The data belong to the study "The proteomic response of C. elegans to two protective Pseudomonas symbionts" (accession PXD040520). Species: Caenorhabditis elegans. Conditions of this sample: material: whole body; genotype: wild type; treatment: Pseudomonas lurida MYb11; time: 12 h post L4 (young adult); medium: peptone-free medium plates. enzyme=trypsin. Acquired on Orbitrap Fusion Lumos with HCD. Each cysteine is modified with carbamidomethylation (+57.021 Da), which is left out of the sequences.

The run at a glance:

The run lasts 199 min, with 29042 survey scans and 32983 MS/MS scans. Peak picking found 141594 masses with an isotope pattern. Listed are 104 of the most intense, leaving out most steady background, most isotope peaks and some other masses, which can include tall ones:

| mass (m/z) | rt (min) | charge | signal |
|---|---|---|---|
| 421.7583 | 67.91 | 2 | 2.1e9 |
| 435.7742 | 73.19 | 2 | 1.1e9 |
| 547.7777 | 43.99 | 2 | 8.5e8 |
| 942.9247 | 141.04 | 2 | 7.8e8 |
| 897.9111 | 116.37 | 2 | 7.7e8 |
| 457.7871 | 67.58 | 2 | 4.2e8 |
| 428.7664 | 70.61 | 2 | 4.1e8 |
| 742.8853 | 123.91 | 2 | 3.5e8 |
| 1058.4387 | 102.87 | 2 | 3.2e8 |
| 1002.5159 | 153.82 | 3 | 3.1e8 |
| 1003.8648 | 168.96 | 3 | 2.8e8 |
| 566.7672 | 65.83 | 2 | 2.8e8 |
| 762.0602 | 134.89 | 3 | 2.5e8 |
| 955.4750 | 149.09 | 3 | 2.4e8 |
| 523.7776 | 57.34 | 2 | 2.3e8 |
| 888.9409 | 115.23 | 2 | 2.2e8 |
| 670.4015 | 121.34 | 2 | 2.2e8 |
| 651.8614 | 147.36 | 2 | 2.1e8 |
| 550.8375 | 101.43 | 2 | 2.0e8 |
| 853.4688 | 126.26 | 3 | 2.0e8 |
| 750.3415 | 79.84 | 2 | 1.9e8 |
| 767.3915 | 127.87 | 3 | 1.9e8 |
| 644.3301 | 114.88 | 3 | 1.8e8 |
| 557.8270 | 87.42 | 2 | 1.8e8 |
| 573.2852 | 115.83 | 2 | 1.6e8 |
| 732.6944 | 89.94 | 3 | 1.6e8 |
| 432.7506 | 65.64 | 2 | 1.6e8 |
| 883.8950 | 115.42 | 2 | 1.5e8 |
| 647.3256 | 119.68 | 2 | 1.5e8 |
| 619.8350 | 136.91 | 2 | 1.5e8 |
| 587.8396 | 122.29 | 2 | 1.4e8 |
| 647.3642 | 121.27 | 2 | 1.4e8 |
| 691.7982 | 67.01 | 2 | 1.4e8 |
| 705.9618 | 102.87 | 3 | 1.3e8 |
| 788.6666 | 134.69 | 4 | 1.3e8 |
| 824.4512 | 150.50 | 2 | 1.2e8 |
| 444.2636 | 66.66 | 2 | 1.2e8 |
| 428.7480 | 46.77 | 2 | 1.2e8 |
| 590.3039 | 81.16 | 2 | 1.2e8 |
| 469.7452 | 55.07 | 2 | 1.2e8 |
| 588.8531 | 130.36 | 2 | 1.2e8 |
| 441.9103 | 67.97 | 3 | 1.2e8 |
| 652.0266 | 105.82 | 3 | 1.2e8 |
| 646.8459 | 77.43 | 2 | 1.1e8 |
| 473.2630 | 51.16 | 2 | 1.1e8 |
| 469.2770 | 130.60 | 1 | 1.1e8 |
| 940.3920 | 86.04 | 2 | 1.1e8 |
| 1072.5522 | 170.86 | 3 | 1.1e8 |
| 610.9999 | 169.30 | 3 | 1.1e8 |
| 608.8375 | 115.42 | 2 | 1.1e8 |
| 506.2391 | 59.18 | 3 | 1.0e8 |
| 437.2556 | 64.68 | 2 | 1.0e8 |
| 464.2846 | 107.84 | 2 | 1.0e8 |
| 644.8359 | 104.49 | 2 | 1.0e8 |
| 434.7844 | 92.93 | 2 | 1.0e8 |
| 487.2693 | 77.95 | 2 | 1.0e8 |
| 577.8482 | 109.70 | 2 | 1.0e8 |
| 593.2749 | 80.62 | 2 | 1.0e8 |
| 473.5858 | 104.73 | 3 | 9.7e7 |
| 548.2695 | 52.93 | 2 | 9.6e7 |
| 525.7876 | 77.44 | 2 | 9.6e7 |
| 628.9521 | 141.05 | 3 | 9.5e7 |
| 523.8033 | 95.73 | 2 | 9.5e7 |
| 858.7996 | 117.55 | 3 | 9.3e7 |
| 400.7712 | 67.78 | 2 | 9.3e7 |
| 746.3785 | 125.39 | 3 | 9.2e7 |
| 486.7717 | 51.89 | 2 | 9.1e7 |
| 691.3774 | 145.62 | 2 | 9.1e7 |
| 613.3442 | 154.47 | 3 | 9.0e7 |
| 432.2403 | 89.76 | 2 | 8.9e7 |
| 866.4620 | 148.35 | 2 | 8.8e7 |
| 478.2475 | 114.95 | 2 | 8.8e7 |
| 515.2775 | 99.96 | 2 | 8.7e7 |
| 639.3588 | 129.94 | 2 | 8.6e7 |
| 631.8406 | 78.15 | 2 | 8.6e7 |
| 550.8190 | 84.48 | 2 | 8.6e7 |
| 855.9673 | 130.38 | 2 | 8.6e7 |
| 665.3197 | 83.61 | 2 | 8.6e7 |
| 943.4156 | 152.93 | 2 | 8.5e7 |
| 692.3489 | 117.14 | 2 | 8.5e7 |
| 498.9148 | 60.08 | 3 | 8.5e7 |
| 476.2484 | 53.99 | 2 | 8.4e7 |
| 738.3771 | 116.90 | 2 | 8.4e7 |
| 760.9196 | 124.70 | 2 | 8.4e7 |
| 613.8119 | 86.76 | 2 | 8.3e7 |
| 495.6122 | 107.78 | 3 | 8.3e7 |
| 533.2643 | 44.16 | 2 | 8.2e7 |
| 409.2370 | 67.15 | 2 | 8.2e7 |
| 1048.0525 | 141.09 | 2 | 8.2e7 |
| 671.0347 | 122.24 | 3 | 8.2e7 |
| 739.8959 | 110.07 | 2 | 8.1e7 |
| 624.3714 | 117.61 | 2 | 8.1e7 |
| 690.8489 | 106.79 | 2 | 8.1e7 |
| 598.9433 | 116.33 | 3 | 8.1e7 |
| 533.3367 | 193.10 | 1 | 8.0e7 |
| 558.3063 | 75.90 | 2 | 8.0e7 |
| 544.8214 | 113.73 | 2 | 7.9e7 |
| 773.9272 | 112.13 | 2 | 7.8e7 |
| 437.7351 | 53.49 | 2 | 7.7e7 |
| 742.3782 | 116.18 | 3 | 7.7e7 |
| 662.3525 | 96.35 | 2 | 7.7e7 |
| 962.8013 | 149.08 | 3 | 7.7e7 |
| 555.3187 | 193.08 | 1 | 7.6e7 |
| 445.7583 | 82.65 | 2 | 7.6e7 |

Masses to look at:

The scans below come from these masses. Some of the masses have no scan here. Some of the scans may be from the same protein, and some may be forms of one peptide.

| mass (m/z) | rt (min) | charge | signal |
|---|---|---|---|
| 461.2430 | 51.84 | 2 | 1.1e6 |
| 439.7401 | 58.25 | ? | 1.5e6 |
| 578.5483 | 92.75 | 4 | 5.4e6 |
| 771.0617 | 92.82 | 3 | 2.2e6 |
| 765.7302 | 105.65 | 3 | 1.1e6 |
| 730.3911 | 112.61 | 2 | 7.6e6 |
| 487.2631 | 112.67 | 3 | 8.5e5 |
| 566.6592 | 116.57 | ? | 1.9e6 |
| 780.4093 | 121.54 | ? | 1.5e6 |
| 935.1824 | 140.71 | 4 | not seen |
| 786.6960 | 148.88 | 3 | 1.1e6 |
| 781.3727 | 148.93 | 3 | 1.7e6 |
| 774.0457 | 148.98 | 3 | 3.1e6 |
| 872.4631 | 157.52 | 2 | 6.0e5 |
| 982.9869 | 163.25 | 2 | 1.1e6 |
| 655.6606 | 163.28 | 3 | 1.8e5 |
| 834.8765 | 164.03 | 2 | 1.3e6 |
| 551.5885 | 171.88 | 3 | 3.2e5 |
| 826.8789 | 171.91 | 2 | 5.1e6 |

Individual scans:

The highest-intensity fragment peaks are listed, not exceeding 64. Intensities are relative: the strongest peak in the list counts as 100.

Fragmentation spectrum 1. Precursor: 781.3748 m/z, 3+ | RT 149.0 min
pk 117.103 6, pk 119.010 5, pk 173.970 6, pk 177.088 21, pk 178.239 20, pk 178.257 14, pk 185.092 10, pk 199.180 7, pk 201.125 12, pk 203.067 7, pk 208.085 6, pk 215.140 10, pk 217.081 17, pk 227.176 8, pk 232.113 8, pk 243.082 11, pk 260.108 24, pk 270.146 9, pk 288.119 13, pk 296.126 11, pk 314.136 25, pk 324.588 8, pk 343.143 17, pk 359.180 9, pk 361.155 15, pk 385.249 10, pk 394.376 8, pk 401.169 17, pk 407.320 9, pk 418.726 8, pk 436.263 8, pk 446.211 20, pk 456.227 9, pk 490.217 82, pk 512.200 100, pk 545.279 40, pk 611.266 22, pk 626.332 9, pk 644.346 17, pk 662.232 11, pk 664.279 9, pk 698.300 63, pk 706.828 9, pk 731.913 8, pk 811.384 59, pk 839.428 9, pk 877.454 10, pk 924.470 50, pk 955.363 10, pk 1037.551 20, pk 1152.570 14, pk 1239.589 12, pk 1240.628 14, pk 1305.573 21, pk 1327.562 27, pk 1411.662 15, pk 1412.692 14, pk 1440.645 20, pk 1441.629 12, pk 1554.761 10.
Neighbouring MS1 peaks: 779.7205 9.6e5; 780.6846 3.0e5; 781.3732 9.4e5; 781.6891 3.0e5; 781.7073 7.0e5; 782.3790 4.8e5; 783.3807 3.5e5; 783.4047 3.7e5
Call: VCTLAVTDAGDSDIILSVPSESA with a sodium ion in place of a proton (+21.982 Da); the site is not settled
Confidence: strong, 90%
Source protein: Large ribosomal subunit protein eL30 (rpl-30, Q9XWS4)
Matched peaks:
y5: 512.20
y7: 698.30
y8: 811.38
y9: 924.47
b5: 545.28
b2: 260.11
y6: 611.27
b13: 1305.57
y2: 177.09
y10: 1037.55
internal CTLA: 446.21
b6: 644.35
b3-H2O: 343.14
internal TD: 217.08
b3: 361.16
y14: 1411.66
y11: 1152.57
internal TDA: 288.12
internal VT: 201.13
internal TL: 215.14
internal PS: 185.09
internal TLAV: 385.25
b6-H2O: 626.33
b4-H2O: 456.23
internal II: 227.18
a2: 232.11
internal DS: 203.07
internal II-CO: 199.18

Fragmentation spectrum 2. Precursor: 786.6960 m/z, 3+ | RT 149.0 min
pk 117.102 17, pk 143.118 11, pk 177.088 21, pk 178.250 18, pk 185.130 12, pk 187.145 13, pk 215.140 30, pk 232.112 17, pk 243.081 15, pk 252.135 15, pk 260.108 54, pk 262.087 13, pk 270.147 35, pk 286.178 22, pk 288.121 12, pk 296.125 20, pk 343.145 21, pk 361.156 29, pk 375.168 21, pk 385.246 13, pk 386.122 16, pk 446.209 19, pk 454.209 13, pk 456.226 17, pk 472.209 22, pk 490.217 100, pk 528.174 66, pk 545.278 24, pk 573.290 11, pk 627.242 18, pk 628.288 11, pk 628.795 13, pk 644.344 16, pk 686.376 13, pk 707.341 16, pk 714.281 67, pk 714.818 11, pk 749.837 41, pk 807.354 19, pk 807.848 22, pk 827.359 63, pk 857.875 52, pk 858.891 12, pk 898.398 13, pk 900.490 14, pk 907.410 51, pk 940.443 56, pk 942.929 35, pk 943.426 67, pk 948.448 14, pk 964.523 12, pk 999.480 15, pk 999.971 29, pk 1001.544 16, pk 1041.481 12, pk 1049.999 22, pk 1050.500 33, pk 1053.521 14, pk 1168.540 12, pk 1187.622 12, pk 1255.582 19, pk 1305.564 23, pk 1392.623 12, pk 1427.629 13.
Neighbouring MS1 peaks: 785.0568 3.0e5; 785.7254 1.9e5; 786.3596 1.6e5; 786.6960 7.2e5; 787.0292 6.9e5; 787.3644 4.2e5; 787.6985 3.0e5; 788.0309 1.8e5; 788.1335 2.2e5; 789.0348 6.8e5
Relative to scan 1, this peptide measures about 15.96 Da heavier. Recurring here: that scan's b2, b3, b5, b6, b13 and y2. Moved by the same mass: that scan's y5 to 528.17, y6 to 627.24, y7 to 714.28, y8 to 827.36, y9 to 940.44.
Call: VCTLAVTDAGDSDIILSVPSESA + a potassium ion in place of a proton (+37.956 Da) (site open)
Confidence: strong, 90%
Source protein: Large ribosomal subunit protein eL30 (rpl-30, Q9XWS4)
Matched peaks:
y7: 714.28
y5: 528.17
y8: 827.36
y9: 940.44
b2: 260.11
b3: 361.16
b5: 545.28
b13: 1305.56
internal TLA: 286.18
y2: 177.09
internal CTL: 375.17
b3-H2O: 343.15
y12: 1255.58
internal CTLA: 446.21
y6: 627.24
b4-H2O: 456.23
a2: 232.11
b6: 644.34
y10: 1053.52
internal TLAV: 385.25
y14: 1427.63
internal TDA: 288.12
y11: 1168.54

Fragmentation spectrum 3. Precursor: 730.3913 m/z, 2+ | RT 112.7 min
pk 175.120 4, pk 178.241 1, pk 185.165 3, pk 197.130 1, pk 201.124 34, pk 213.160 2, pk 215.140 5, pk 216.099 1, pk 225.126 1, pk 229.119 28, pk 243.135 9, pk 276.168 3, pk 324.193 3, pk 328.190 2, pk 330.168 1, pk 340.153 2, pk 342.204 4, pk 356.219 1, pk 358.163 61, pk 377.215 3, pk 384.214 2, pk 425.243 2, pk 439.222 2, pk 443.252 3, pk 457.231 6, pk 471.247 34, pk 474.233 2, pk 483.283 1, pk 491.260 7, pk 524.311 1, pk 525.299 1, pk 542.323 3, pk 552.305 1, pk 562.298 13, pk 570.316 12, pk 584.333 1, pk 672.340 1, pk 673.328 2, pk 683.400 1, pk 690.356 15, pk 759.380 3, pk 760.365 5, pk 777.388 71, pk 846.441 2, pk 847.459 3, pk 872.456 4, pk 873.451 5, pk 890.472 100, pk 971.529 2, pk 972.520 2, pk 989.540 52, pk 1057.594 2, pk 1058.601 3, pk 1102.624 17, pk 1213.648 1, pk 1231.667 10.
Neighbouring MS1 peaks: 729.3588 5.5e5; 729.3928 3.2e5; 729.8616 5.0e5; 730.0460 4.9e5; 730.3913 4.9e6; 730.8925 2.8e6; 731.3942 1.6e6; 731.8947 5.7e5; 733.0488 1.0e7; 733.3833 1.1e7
Call: DIELVISQANTTR
Confidence: very strong, 99%
Source protein: Nascent polypeptide-associated complex subunit alpha (icd-2, Q86S66)
Matched peaks:
y8: 890.47
y7: 777.39
b3: 358.16
y9: 989.54
b4: 471.25
a2: 201.12
b2: 229.12
y10: 1102.62
y6: 690.36
y5: 562.30
b5: 570.32
y11: 1231.67
internal IE: 243.14
y4: 491.26
y8-NH3: 873.45
y7-NH3: 760.37
internal IE-CO: 215.14
y8-H2O: 872.46
internal ELV: 342.20
y1: 175.12
y2: 276.17
y3: 377.22
a4: 443.25
a5: 542.32
y7-H2O: 759.38
internal ELV-H2O: 324.19
internal LV-CO: 185.17
y9-NH3: 972.52
y6-NH3: 673.33
y9-H2O: 971.53
y4-NH3: 474.23
internal LV: 213.16
b3-H2O: 340.15
internal IE-H2O: 225.13
b5-H2O: 552.31
y11-H2O: 1213.65
internal SQ: 216.10
internal IEL: 356.22
b6: 683.40
a3: 330.17
y6-H2O: 672.34

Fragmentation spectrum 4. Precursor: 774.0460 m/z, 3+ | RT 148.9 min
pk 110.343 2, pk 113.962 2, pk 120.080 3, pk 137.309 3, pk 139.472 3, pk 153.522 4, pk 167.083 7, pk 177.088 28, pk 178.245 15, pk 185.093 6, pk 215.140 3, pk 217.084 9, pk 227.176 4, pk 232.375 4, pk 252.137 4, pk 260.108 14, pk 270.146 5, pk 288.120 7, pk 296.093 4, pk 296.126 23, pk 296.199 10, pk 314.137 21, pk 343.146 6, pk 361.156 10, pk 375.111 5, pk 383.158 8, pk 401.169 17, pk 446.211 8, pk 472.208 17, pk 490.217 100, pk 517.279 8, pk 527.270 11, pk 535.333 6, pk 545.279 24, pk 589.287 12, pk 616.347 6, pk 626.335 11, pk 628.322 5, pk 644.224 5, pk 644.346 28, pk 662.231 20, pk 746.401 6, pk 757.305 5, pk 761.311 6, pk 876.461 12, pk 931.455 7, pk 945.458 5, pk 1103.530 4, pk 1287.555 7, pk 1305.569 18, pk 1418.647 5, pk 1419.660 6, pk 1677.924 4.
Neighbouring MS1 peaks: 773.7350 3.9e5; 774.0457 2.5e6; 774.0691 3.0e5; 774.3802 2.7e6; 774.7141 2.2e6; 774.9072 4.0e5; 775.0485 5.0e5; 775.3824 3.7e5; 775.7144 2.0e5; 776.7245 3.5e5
Compared with scan 1, the neutral mass is about 21.99 Da lighter. Recurring here: that scan's b2, b3, b5, b6, b13 and y2. Shifted by that mass: scan 1's y5 to 490.22, y6 to 589.29.
Call: VCTLAVTDAGDSDIILSVPSESA
Confidence: strong, 90%
Source protein: Large ribosomal subunit protein eL30 (rpl-30, Q9XWS4)
Matched peaks:
y5: 490.22
b6: 644.35
y2: 177.09
b5: 545.28
internal PSE-H2O: 296.13
internal PSE: 314.14
b13: 1305.57
y5-H2O: 472.21
internal PSES: 401.17
b2: 260.11
y6: 589.29
b5-H2O: 527.27
b6-H2O: 626.34
b3: 361.16
internal TD: 217.08
internal CTLA: 446.21
b9: 931.46
internal PS-H2O: 167.08
b13-H2O: 1287.56
y3-H2O: 288.12
b14 iso1: 1419.66
b3-H2O: 343.15
internal PS: 185.09
a6: 616.35
b14: 1418.65
internal II: 227.18
internal TL: 215.14

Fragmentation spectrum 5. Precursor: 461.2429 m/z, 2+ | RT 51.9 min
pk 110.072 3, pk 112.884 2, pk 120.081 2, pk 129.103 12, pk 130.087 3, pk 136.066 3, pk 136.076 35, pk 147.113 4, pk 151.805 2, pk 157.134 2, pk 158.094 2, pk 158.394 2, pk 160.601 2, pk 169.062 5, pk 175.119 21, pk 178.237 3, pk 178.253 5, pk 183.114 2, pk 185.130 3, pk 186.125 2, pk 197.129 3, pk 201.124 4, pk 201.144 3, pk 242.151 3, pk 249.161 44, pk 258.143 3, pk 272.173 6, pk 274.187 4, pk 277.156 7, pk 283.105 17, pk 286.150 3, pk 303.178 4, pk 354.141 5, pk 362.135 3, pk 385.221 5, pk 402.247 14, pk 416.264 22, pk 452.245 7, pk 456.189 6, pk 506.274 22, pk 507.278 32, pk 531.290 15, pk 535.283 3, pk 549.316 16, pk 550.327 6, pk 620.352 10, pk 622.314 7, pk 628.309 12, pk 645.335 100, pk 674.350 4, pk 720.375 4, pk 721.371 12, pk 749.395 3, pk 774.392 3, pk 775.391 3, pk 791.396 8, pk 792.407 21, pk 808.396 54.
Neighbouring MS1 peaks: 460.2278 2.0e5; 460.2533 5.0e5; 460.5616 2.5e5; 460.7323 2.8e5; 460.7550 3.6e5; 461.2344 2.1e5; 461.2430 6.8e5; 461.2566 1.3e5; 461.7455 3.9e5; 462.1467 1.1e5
Call: LYNDLQR
Confidence: very strong, 99%
Source protein: Probable 26S proteasome regulatory subunit rpn-6.1 (rpn-6.1, Q20938)
Matched peaks:
y5: 645.34
y6: 808.40
a2: 249.16
Y immonium: 136.08
y3: 416.26
y1: 175.12
y4: 531.29
y5-NH3: 628.31
precursor-H2O++: 452.25
b2: 277.16
y2: 303.18
y2-NH3: 286.15
internal LQ: 242.15
y1-NH3: 158.09

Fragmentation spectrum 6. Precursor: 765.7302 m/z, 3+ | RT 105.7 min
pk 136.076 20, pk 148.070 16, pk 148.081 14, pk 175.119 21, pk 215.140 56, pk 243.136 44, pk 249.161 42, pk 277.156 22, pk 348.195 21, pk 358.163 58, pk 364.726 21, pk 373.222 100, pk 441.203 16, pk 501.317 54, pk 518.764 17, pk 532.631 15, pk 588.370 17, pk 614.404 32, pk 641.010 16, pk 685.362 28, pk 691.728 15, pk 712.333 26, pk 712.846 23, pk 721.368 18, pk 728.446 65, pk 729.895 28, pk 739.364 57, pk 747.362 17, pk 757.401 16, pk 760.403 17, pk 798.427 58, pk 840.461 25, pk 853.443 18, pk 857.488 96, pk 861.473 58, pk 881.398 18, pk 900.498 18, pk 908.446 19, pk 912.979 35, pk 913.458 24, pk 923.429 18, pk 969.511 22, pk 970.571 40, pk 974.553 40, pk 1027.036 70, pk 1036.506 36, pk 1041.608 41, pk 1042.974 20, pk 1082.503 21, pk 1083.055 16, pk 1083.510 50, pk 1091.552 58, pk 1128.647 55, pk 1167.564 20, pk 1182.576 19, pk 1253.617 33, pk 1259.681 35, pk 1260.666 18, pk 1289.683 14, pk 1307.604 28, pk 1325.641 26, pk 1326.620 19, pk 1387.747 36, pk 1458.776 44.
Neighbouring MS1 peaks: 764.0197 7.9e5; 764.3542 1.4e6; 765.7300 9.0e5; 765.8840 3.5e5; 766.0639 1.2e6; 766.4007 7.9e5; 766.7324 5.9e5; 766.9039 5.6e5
Call: IEDLTQHAQMSAIENLKPTR
Confidence: very strong, 99%
Source protein: Nascent polypeptide-associated complex subunit alpha (icd-2, Q86S66)
Matched peaks:
y3: 373.22
y7: 857.49
y18++: 1027.04
y6: 728.45
b3: 358.16
y19++: 1091.55
y14++: 798.43
a2: 215.14
y10: 1128.65
y4: 501.32
b2: 243.14
y13: 1458.78
y9: 1041.61
y8: 970.57
b9: 1036.51
y12: 1387.75
y16++: 912.98
y11: 1259.68
y5: 614.40
b12-H2O: 1307.60
y13++: 729.90
y12-H2O++: 685.36
b12: 1325.64
y7-NH3: 840.46
y17++: 969.51
y1: 175.12
y6++: 364.73
b10: 1167.56
b8: 908.45
y15-H2O++: 853.44
b9++: 518.76
y19-NH3++: 1083.06

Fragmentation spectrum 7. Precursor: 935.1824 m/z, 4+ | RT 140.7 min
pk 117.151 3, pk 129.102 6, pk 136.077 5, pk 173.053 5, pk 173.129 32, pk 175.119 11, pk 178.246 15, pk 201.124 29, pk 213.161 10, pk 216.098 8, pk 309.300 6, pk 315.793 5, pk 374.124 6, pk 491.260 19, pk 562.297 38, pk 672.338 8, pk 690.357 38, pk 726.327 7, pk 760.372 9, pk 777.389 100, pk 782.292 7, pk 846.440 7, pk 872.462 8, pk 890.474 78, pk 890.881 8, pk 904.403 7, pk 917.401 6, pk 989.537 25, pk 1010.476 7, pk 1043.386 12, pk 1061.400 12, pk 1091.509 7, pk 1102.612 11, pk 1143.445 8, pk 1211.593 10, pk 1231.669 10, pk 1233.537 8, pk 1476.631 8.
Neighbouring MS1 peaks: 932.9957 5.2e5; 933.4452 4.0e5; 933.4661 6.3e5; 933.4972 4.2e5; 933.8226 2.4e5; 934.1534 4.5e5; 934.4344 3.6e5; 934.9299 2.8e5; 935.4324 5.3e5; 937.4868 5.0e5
Call: TVEEDENEDVEEDSTGIEEKDIELVISQANTTR isolated at M+1
Confidence: strong, 90%
Source protein: Nascent polypeptide-associated complex subunit alpha (icd-2, Q86S66)
Matched peaks:
y7: 777.39
y8: 890.47
y5: 562.30
y6: 690.36
a2: 173.13
b2: 201.12
y9: 989.54
y4: 491.26
b9-H2O: 1043.39
b9: 1061.40
y1: 175.12
y11: 1231.67
internal LV: 213.16
b10-NH3: 1143.45
internal SQ: 216.10
y8-H2O: 872.46
internal EED: 374.12

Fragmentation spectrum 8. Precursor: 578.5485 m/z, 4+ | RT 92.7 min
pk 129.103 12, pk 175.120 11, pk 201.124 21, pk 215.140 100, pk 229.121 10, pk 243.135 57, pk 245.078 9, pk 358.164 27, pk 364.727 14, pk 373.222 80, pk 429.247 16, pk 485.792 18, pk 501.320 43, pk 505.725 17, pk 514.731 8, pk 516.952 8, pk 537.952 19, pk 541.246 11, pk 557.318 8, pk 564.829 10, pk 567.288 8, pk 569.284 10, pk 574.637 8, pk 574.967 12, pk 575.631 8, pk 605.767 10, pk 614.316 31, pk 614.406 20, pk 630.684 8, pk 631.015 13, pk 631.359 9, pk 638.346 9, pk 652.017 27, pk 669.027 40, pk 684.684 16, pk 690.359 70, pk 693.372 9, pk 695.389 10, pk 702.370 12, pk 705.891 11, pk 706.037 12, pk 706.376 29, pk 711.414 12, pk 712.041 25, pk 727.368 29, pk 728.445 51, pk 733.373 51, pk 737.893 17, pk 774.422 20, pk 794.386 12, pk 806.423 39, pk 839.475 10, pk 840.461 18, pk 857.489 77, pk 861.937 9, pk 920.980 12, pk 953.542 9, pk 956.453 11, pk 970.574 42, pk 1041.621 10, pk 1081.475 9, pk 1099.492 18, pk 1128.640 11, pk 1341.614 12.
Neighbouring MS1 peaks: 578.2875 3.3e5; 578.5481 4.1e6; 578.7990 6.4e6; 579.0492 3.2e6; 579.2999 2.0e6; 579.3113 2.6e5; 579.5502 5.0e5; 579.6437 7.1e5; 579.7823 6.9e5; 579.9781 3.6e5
Against scan 6, the neutral mass is about 16.00 Da heavier. The peaks in common include that scan's y4, y5, y6, y6++, y7, y8, y9 and y10. Moved by the same mass, divided by the ion's charge: that scan's b12 to 1341.61, y13++ to 737.89, y14++ to 806.42, y16++ to 920.98.
Call: IEDLTQHAQM(ox)SAIENLKPTR
Confidence: very strong, 99%
Source protein: Nascent polypeptide-associated complex subunit alpha (icd-2, Q86S66)
Matched peaks:
a2: 215.14
y3: 373.22
y7: 857.49
y18+++: 690.36
b2: 243.14
y6: 728.45
y19+++: 733.37
y4: 501.32
y8: 970.57
y14++: 806.42
y16+++: 614.32
b3: 358.16
y17+++: 652.02
internal DL-CO: 201.12
y14-CH4SO++: 774.42
y5: 614.41
y14+++: 537.95
y8++: 485.79
y7-NH3: 840.46
y13++: 737.89
y7++: 429.25
y6++: 364.73
b12: 1341.61
y6-NH3: 711.41
y12++: 702.37
y16++: 920.98
y1: 175.12
y13-CH4SO++: 705.89
y10: 1128.64
y10++: 564.83
y9: 1041.62
internal DL: 229.12
y7-H2O: 839.48
internal ED: 245.08
y11++: 638.35
y8-NH3: 953.54
y15-NH3++: 861.94
y12-H2O++: 693.37

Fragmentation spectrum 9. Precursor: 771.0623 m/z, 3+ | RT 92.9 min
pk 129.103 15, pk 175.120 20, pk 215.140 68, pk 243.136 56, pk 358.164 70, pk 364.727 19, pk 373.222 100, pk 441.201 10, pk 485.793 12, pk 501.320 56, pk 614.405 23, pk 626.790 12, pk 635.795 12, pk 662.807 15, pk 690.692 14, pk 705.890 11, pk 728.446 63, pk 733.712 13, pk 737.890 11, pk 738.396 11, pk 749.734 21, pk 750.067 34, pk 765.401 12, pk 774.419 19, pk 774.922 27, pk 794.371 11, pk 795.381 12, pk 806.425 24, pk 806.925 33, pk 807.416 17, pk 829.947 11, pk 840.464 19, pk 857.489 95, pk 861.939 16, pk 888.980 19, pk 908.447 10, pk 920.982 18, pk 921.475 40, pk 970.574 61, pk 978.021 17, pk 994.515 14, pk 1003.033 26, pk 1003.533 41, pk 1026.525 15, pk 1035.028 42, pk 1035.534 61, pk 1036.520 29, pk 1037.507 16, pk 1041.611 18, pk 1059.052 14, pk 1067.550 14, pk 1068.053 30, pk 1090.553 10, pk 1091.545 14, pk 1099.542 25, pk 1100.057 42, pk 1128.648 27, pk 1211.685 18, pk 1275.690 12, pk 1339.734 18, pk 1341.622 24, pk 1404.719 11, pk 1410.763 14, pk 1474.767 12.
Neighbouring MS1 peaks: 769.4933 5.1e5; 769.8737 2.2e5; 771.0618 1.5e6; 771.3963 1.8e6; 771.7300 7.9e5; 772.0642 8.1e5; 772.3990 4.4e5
The same neutral mass as scan 8, in a different charge state and at about the same time. Shared peaks include scan 8's y7, y8, y8++, y9, y10, y13++, y14++ and y16++.
Call: IEDLTQHAQM(ox)SAIENLKPTR
Confidence: very strong, 99%
Source protein: Nascent polypeptide-associated complex subunit alpha (icd-2, Q86S66)
Matched peaks:
y3: 373.22
y7: 857.49
b3: 358.16
a2: 215.14
y6: 728.45
y18++ iso1: 1035.53
y8: 970.57
y4: 501.32
b2: 243.14
y18++: 1035.03
y18-CH4SO++ iso1: 1003.53
precursor-CH4SO+++ iso1: 750.07
y14++ iso1: 806.93
y19-CH4SO++ iso1: 1068.05
b9: 1036.52
y14-CH4SO++ iso1: 774.92
y10: 1128.65
y18-CH4SO++: 1003.03
y19++: 1099.54
y14++: 806.43
b12: 1341.62
y5: 614.41
precursor-CH4SO+++: 749.73
y1: 175.12
y7-NH3: 840.46
y14-CH4SO++: 774.42
y6++: 364.73
y16-CH4SO++: 888.98
y12-CH4SO: 1339.73
y16++: 920.98
y11-CH4SO: 1211.69
y9: 1041.61
y15-NH3++: 861.94
y18-NH3++: 1026.53
b12-NH3++: 662.81
y19-CH4SO++: 1067.55
y8++: 485.79
y13: 1474.77
b11++: 635.80
precursor-NH3+++: 765.40
b11-H2O++: 626.79
y11: 1275.69
y13-CH4SO++: 705.89
y13++ iso1: 738.40
y13++: 737.89
y19-H2O++: 1090.55
b8: 908.45

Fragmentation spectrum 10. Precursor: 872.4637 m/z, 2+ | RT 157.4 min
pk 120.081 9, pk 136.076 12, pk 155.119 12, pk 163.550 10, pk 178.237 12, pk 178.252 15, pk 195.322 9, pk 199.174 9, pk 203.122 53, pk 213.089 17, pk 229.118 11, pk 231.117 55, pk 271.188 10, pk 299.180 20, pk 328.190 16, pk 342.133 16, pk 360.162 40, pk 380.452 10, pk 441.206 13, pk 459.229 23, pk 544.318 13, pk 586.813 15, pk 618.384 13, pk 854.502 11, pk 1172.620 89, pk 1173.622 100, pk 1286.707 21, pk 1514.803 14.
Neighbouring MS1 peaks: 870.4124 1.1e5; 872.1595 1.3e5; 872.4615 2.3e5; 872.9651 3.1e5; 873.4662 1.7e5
Call: VMLDLPDEVNSLLSAK
Confidence: strong, 90%
Source protein: Probable 26S proteasome regulatory subunit rpn-6.1 (rpn-6.1, Q20938)
Matched peaks:
y11 iso1: 1173.62
y11: 1172.62
b2: 231.12
a2: 203.12
internal MLD: 360.16
b4: 459.23
internal PDE: 342.13
y11++: 586.81
y6: 618.38

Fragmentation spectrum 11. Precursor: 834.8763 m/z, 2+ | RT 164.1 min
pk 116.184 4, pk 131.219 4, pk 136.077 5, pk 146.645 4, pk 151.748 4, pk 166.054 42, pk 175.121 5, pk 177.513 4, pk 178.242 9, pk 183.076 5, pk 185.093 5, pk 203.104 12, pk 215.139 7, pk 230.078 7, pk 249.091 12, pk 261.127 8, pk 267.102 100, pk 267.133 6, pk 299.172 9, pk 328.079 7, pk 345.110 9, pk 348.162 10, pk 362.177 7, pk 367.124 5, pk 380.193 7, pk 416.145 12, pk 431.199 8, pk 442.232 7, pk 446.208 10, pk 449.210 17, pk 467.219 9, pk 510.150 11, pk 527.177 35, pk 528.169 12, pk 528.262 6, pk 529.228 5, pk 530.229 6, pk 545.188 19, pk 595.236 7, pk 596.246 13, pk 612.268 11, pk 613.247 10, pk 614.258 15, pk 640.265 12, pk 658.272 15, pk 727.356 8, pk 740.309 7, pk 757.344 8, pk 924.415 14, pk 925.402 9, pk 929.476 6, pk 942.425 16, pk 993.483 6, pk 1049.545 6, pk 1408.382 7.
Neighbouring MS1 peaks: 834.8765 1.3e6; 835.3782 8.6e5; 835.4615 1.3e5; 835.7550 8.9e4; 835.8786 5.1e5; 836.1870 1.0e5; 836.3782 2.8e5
Call: EADNDIVNAIM(ox)SLTM(ox)
Confidence: very strong, 99%
Source protein: Nascent polypeptide-associated complex subunit alpha (icd-2, Q86S66)
Matched peaks:
y2: 267.10
y1: 166.05
b5-H2O: 527.18
b5: 545.19
y4-H2O: 449.21
b9: 942.43
y5: 614.26
b6: 658.27
b9-H2O: 924.42
y5-H2O: 596.25
y2-CH4SO: 203.10
b5-NH3: 528.17
internal ADND: 416.15
b6-H2O: 640.27
y2-H2O: 249.09
internal NAIM(ox): 446.21
internal IM(ox)S: 348.16
b9-NH3: 925.40
y4: 467.22
internal NAI: 299.17
b7: 757.34
internal IM(ox): 261.13
y3-H2O: 362.18
internal NDIV: 442.23
b7-NH3: 740.31
y3: 380.19
internal DN: 230.08
internal LT: 215.14
y9-H2O: 993.48
b2-H2O: 183.08

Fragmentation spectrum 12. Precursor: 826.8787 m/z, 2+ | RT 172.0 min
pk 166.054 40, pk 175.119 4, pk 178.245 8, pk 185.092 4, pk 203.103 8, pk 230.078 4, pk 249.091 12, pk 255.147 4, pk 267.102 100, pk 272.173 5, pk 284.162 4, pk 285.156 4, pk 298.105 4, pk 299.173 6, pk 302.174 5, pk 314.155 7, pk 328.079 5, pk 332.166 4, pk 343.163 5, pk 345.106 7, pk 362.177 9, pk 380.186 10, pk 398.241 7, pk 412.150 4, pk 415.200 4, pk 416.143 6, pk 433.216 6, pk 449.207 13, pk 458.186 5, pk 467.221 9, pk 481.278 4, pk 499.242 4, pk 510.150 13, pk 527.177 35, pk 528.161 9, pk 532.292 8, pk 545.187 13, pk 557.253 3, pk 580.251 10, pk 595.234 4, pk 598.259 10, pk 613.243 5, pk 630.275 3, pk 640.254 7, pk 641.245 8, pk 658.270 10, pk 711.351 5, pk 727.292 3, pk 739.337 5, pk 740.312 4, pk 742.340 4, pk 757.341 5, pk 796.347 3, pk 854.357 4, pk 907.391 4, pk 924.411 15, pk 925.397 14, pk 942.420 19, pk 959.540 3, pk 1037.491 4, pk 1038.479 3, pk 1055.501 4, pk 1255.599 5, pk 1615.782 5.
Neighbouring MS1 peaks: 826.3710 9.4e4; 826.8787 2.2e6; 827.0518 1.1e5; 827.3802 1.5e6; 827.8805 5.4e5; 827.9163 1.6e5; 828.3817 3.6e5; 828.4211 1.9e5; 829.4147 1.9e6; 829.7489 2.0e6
Compared with scan 11, the neutral mass is about 16.00 Da lighter. The peaks in common include that scan's b5, b6, b7, b9, y1, y2, y3 and y4. Moved by the same mass: that scan's y5 to 598.26.
Call: EADNDIVNAIMSLTM(ox)
Confidence: very strong, 99%
Source protein: Nascent polypeptide-associated complex subunit alpha (icd-2, Q86S66)
Matched peaks:
y2: 267.10
y1: 166.05
b5-H2O: 527.18
b9: 942.42
b9-H2O: 924.41
b9-NH3: 925.40
b5: 545.19
y4-H2O: 449.21
y2-H2O: 249.09
b6: 658.27
y5-H2O: 580.25
y5: 598.26
y3: 380.19
b5-NH3: 528.16
y4: 467.22
y3-H2O: 362.18
y2-CH4SO: 203.10
b6-NH3: 641.25
internal DND: 345.11
b6-H2O: 640.25
internal IVNA: 398.24
internal IMS-H2O: 314.16
internal MSLT: 433.22
internal ADND: 416.14
internal NAI: 299.17
y6: 711.35
internal NDI: 343.16
b7: 757.34
internal SLT: 302.17
internal VNA: 285.16
b10: 1055.50
internal IMS: 332.17
internal DN: 230.08
internal SLT-H2O: 284.16
b4-H2O: 412.15
b3-H2O: 298.11
b8-NH3: 854.36
b10-H2O: 1037.49
b7-NH3: 740.31
b10-NH3: 1038.48
a6: 630.28

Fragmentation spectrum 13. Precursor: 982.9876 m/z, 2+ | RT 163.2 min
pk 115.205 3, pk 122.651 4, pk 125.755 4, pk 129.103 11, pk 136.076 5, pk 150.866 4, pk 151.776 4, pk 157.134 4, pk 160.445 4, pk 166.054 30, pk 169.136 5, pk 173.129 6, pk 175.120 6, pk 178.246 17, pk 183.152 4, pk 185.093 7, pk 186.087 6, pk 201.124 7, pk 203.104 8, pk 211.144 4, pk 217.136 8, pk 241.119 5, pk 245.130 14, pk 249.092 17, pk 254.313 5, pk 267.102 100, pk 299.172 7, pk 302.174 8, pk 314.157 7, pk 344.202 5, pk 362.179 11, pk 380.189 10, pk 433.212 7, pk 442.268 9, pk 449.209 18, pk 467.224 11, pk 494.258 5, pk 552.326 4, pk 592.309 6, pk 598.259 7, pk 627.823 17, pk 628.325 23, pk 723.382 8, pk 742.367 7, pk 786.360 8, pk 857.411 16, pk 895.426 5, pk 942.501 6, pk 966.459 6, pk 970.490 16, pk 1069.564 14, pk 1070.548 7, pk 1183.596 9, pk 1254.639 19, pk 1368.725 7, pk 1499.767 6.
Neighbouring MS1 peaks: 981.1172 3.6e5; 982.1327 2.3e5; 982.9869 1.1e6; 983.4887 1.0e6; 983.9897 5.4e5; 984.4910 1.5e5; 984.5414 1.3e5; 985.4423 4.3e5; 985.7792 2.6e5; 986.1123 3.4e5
Relative to scan 11, this peptide measures about 296.22 Da heavier. The peaks in common include that scan's y1, y2, y3 and y4.
Call: ALKEADNDIVNAIMSLTM(ox)
Confidence: very strong, 99%
Source protein: Nascent polypeptide-associated complex subunit alpha (icd-2, Q86S66)
Matched peaks:
y2: 267.10
y1: 166.05
b6: 628.33
b12: 1254.64
y4-H2O: 449.21
y2-H2O: 249.09
b12++: 627.82
b9: 970.49
b8: 857.41
b10: 1069.56
y3-H2O: 362.18
y4: 467.22
y3: 380.19
b4: 442.27
b11: 1183.60
y2-CH4SO: 203.10
internal SLT: 302.17
internal SL: 201.12
internal NAI: 299.17
y5: 598.26
b7: 742.37
internal MSLT: 433.21
b11++: 592.31
internal SL-CO: 173.13
a9: 942.50
internal NA: 186.09
a2: 157.13

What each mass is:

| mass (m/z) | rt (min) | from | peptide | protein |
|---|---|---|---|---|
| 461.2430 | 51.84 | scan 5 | LYNDLQR | rpn-6.1 |
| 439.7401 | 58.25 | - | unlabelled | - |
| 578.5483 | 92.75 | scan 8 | IEDLTQHAQM(ox)SAIENLKPTR | icd-2 |
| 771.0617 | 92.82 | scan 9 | IEDLTQHAQM(ox)SAIENLKPTR | icd-2 |
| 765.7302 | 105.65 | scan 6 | IEDLTQHAQMSAIENLKPTR | icd-2 |
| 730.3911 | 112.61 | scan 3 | DIELVISQANTTR | icd-2 |
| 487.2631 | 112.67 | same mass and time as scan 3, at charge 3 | DIELVISQANTTR | icd-2 |
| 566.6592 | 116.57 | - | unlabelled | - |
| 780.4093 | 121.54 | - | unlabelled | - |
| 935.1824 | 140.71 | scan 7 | TVEEDENEDVEEDSTGIEEKDIELVISQANTTR isolated at M+1 | icd-2 |
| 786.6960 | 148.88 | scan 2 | VCTLAVTDAGDSDIILSVPSESA plus a potassium ion in place of a proton (+37.956 Da), site not determined | rpl-30 |
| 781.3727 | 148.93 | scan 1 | VCTLAVTDAGDSDIILSVPSESA + a sodium ion in place of a proton (+21.982 Da) (site open) | rpl-30 |
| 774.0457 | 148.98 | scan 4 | VCTLAVTDAGDSDIILSVPSESA | rpl-30 |
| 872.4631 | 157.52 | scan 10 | VMLDLPDEVNSLLSAK | rpn-6.1 |
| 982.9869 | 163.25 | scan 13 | ALKEADNDIVNAIMSLTM(ox) | icd-2 |
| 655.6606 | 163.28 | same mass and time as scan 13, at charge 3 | ALKEADNDIVNAIMSLTM(ox) | icd-2 |
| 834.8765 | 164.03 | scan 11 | EADNDIVNAIM(ox)SLTM(ox) | icd-2 |
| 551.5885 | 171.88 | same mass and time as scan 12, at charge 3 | EADNDIVNAIMSLTM(ox) | icd-2 |
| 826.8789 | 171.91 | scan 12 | EADNDIVNAIMSLTM(ox) | icd-2 |

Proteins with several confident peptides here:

- Scans 3, 6, 7, 8, 9, 11, 12 and 13: 5 peptides of Nascent polypeptide-associated complex subunit alpha (icd-2, Q86S66). These scans cover residues 114-133, 140-172 and 178-195 of its 195 residues.
- Scans 5 and 10: 2 peptides of Probable 26S proteasome regulatory subunit rpn-6.1 (rpn-6.1, Q20938). These scans cover residues 151-157 and 275-290 of its 438 residues.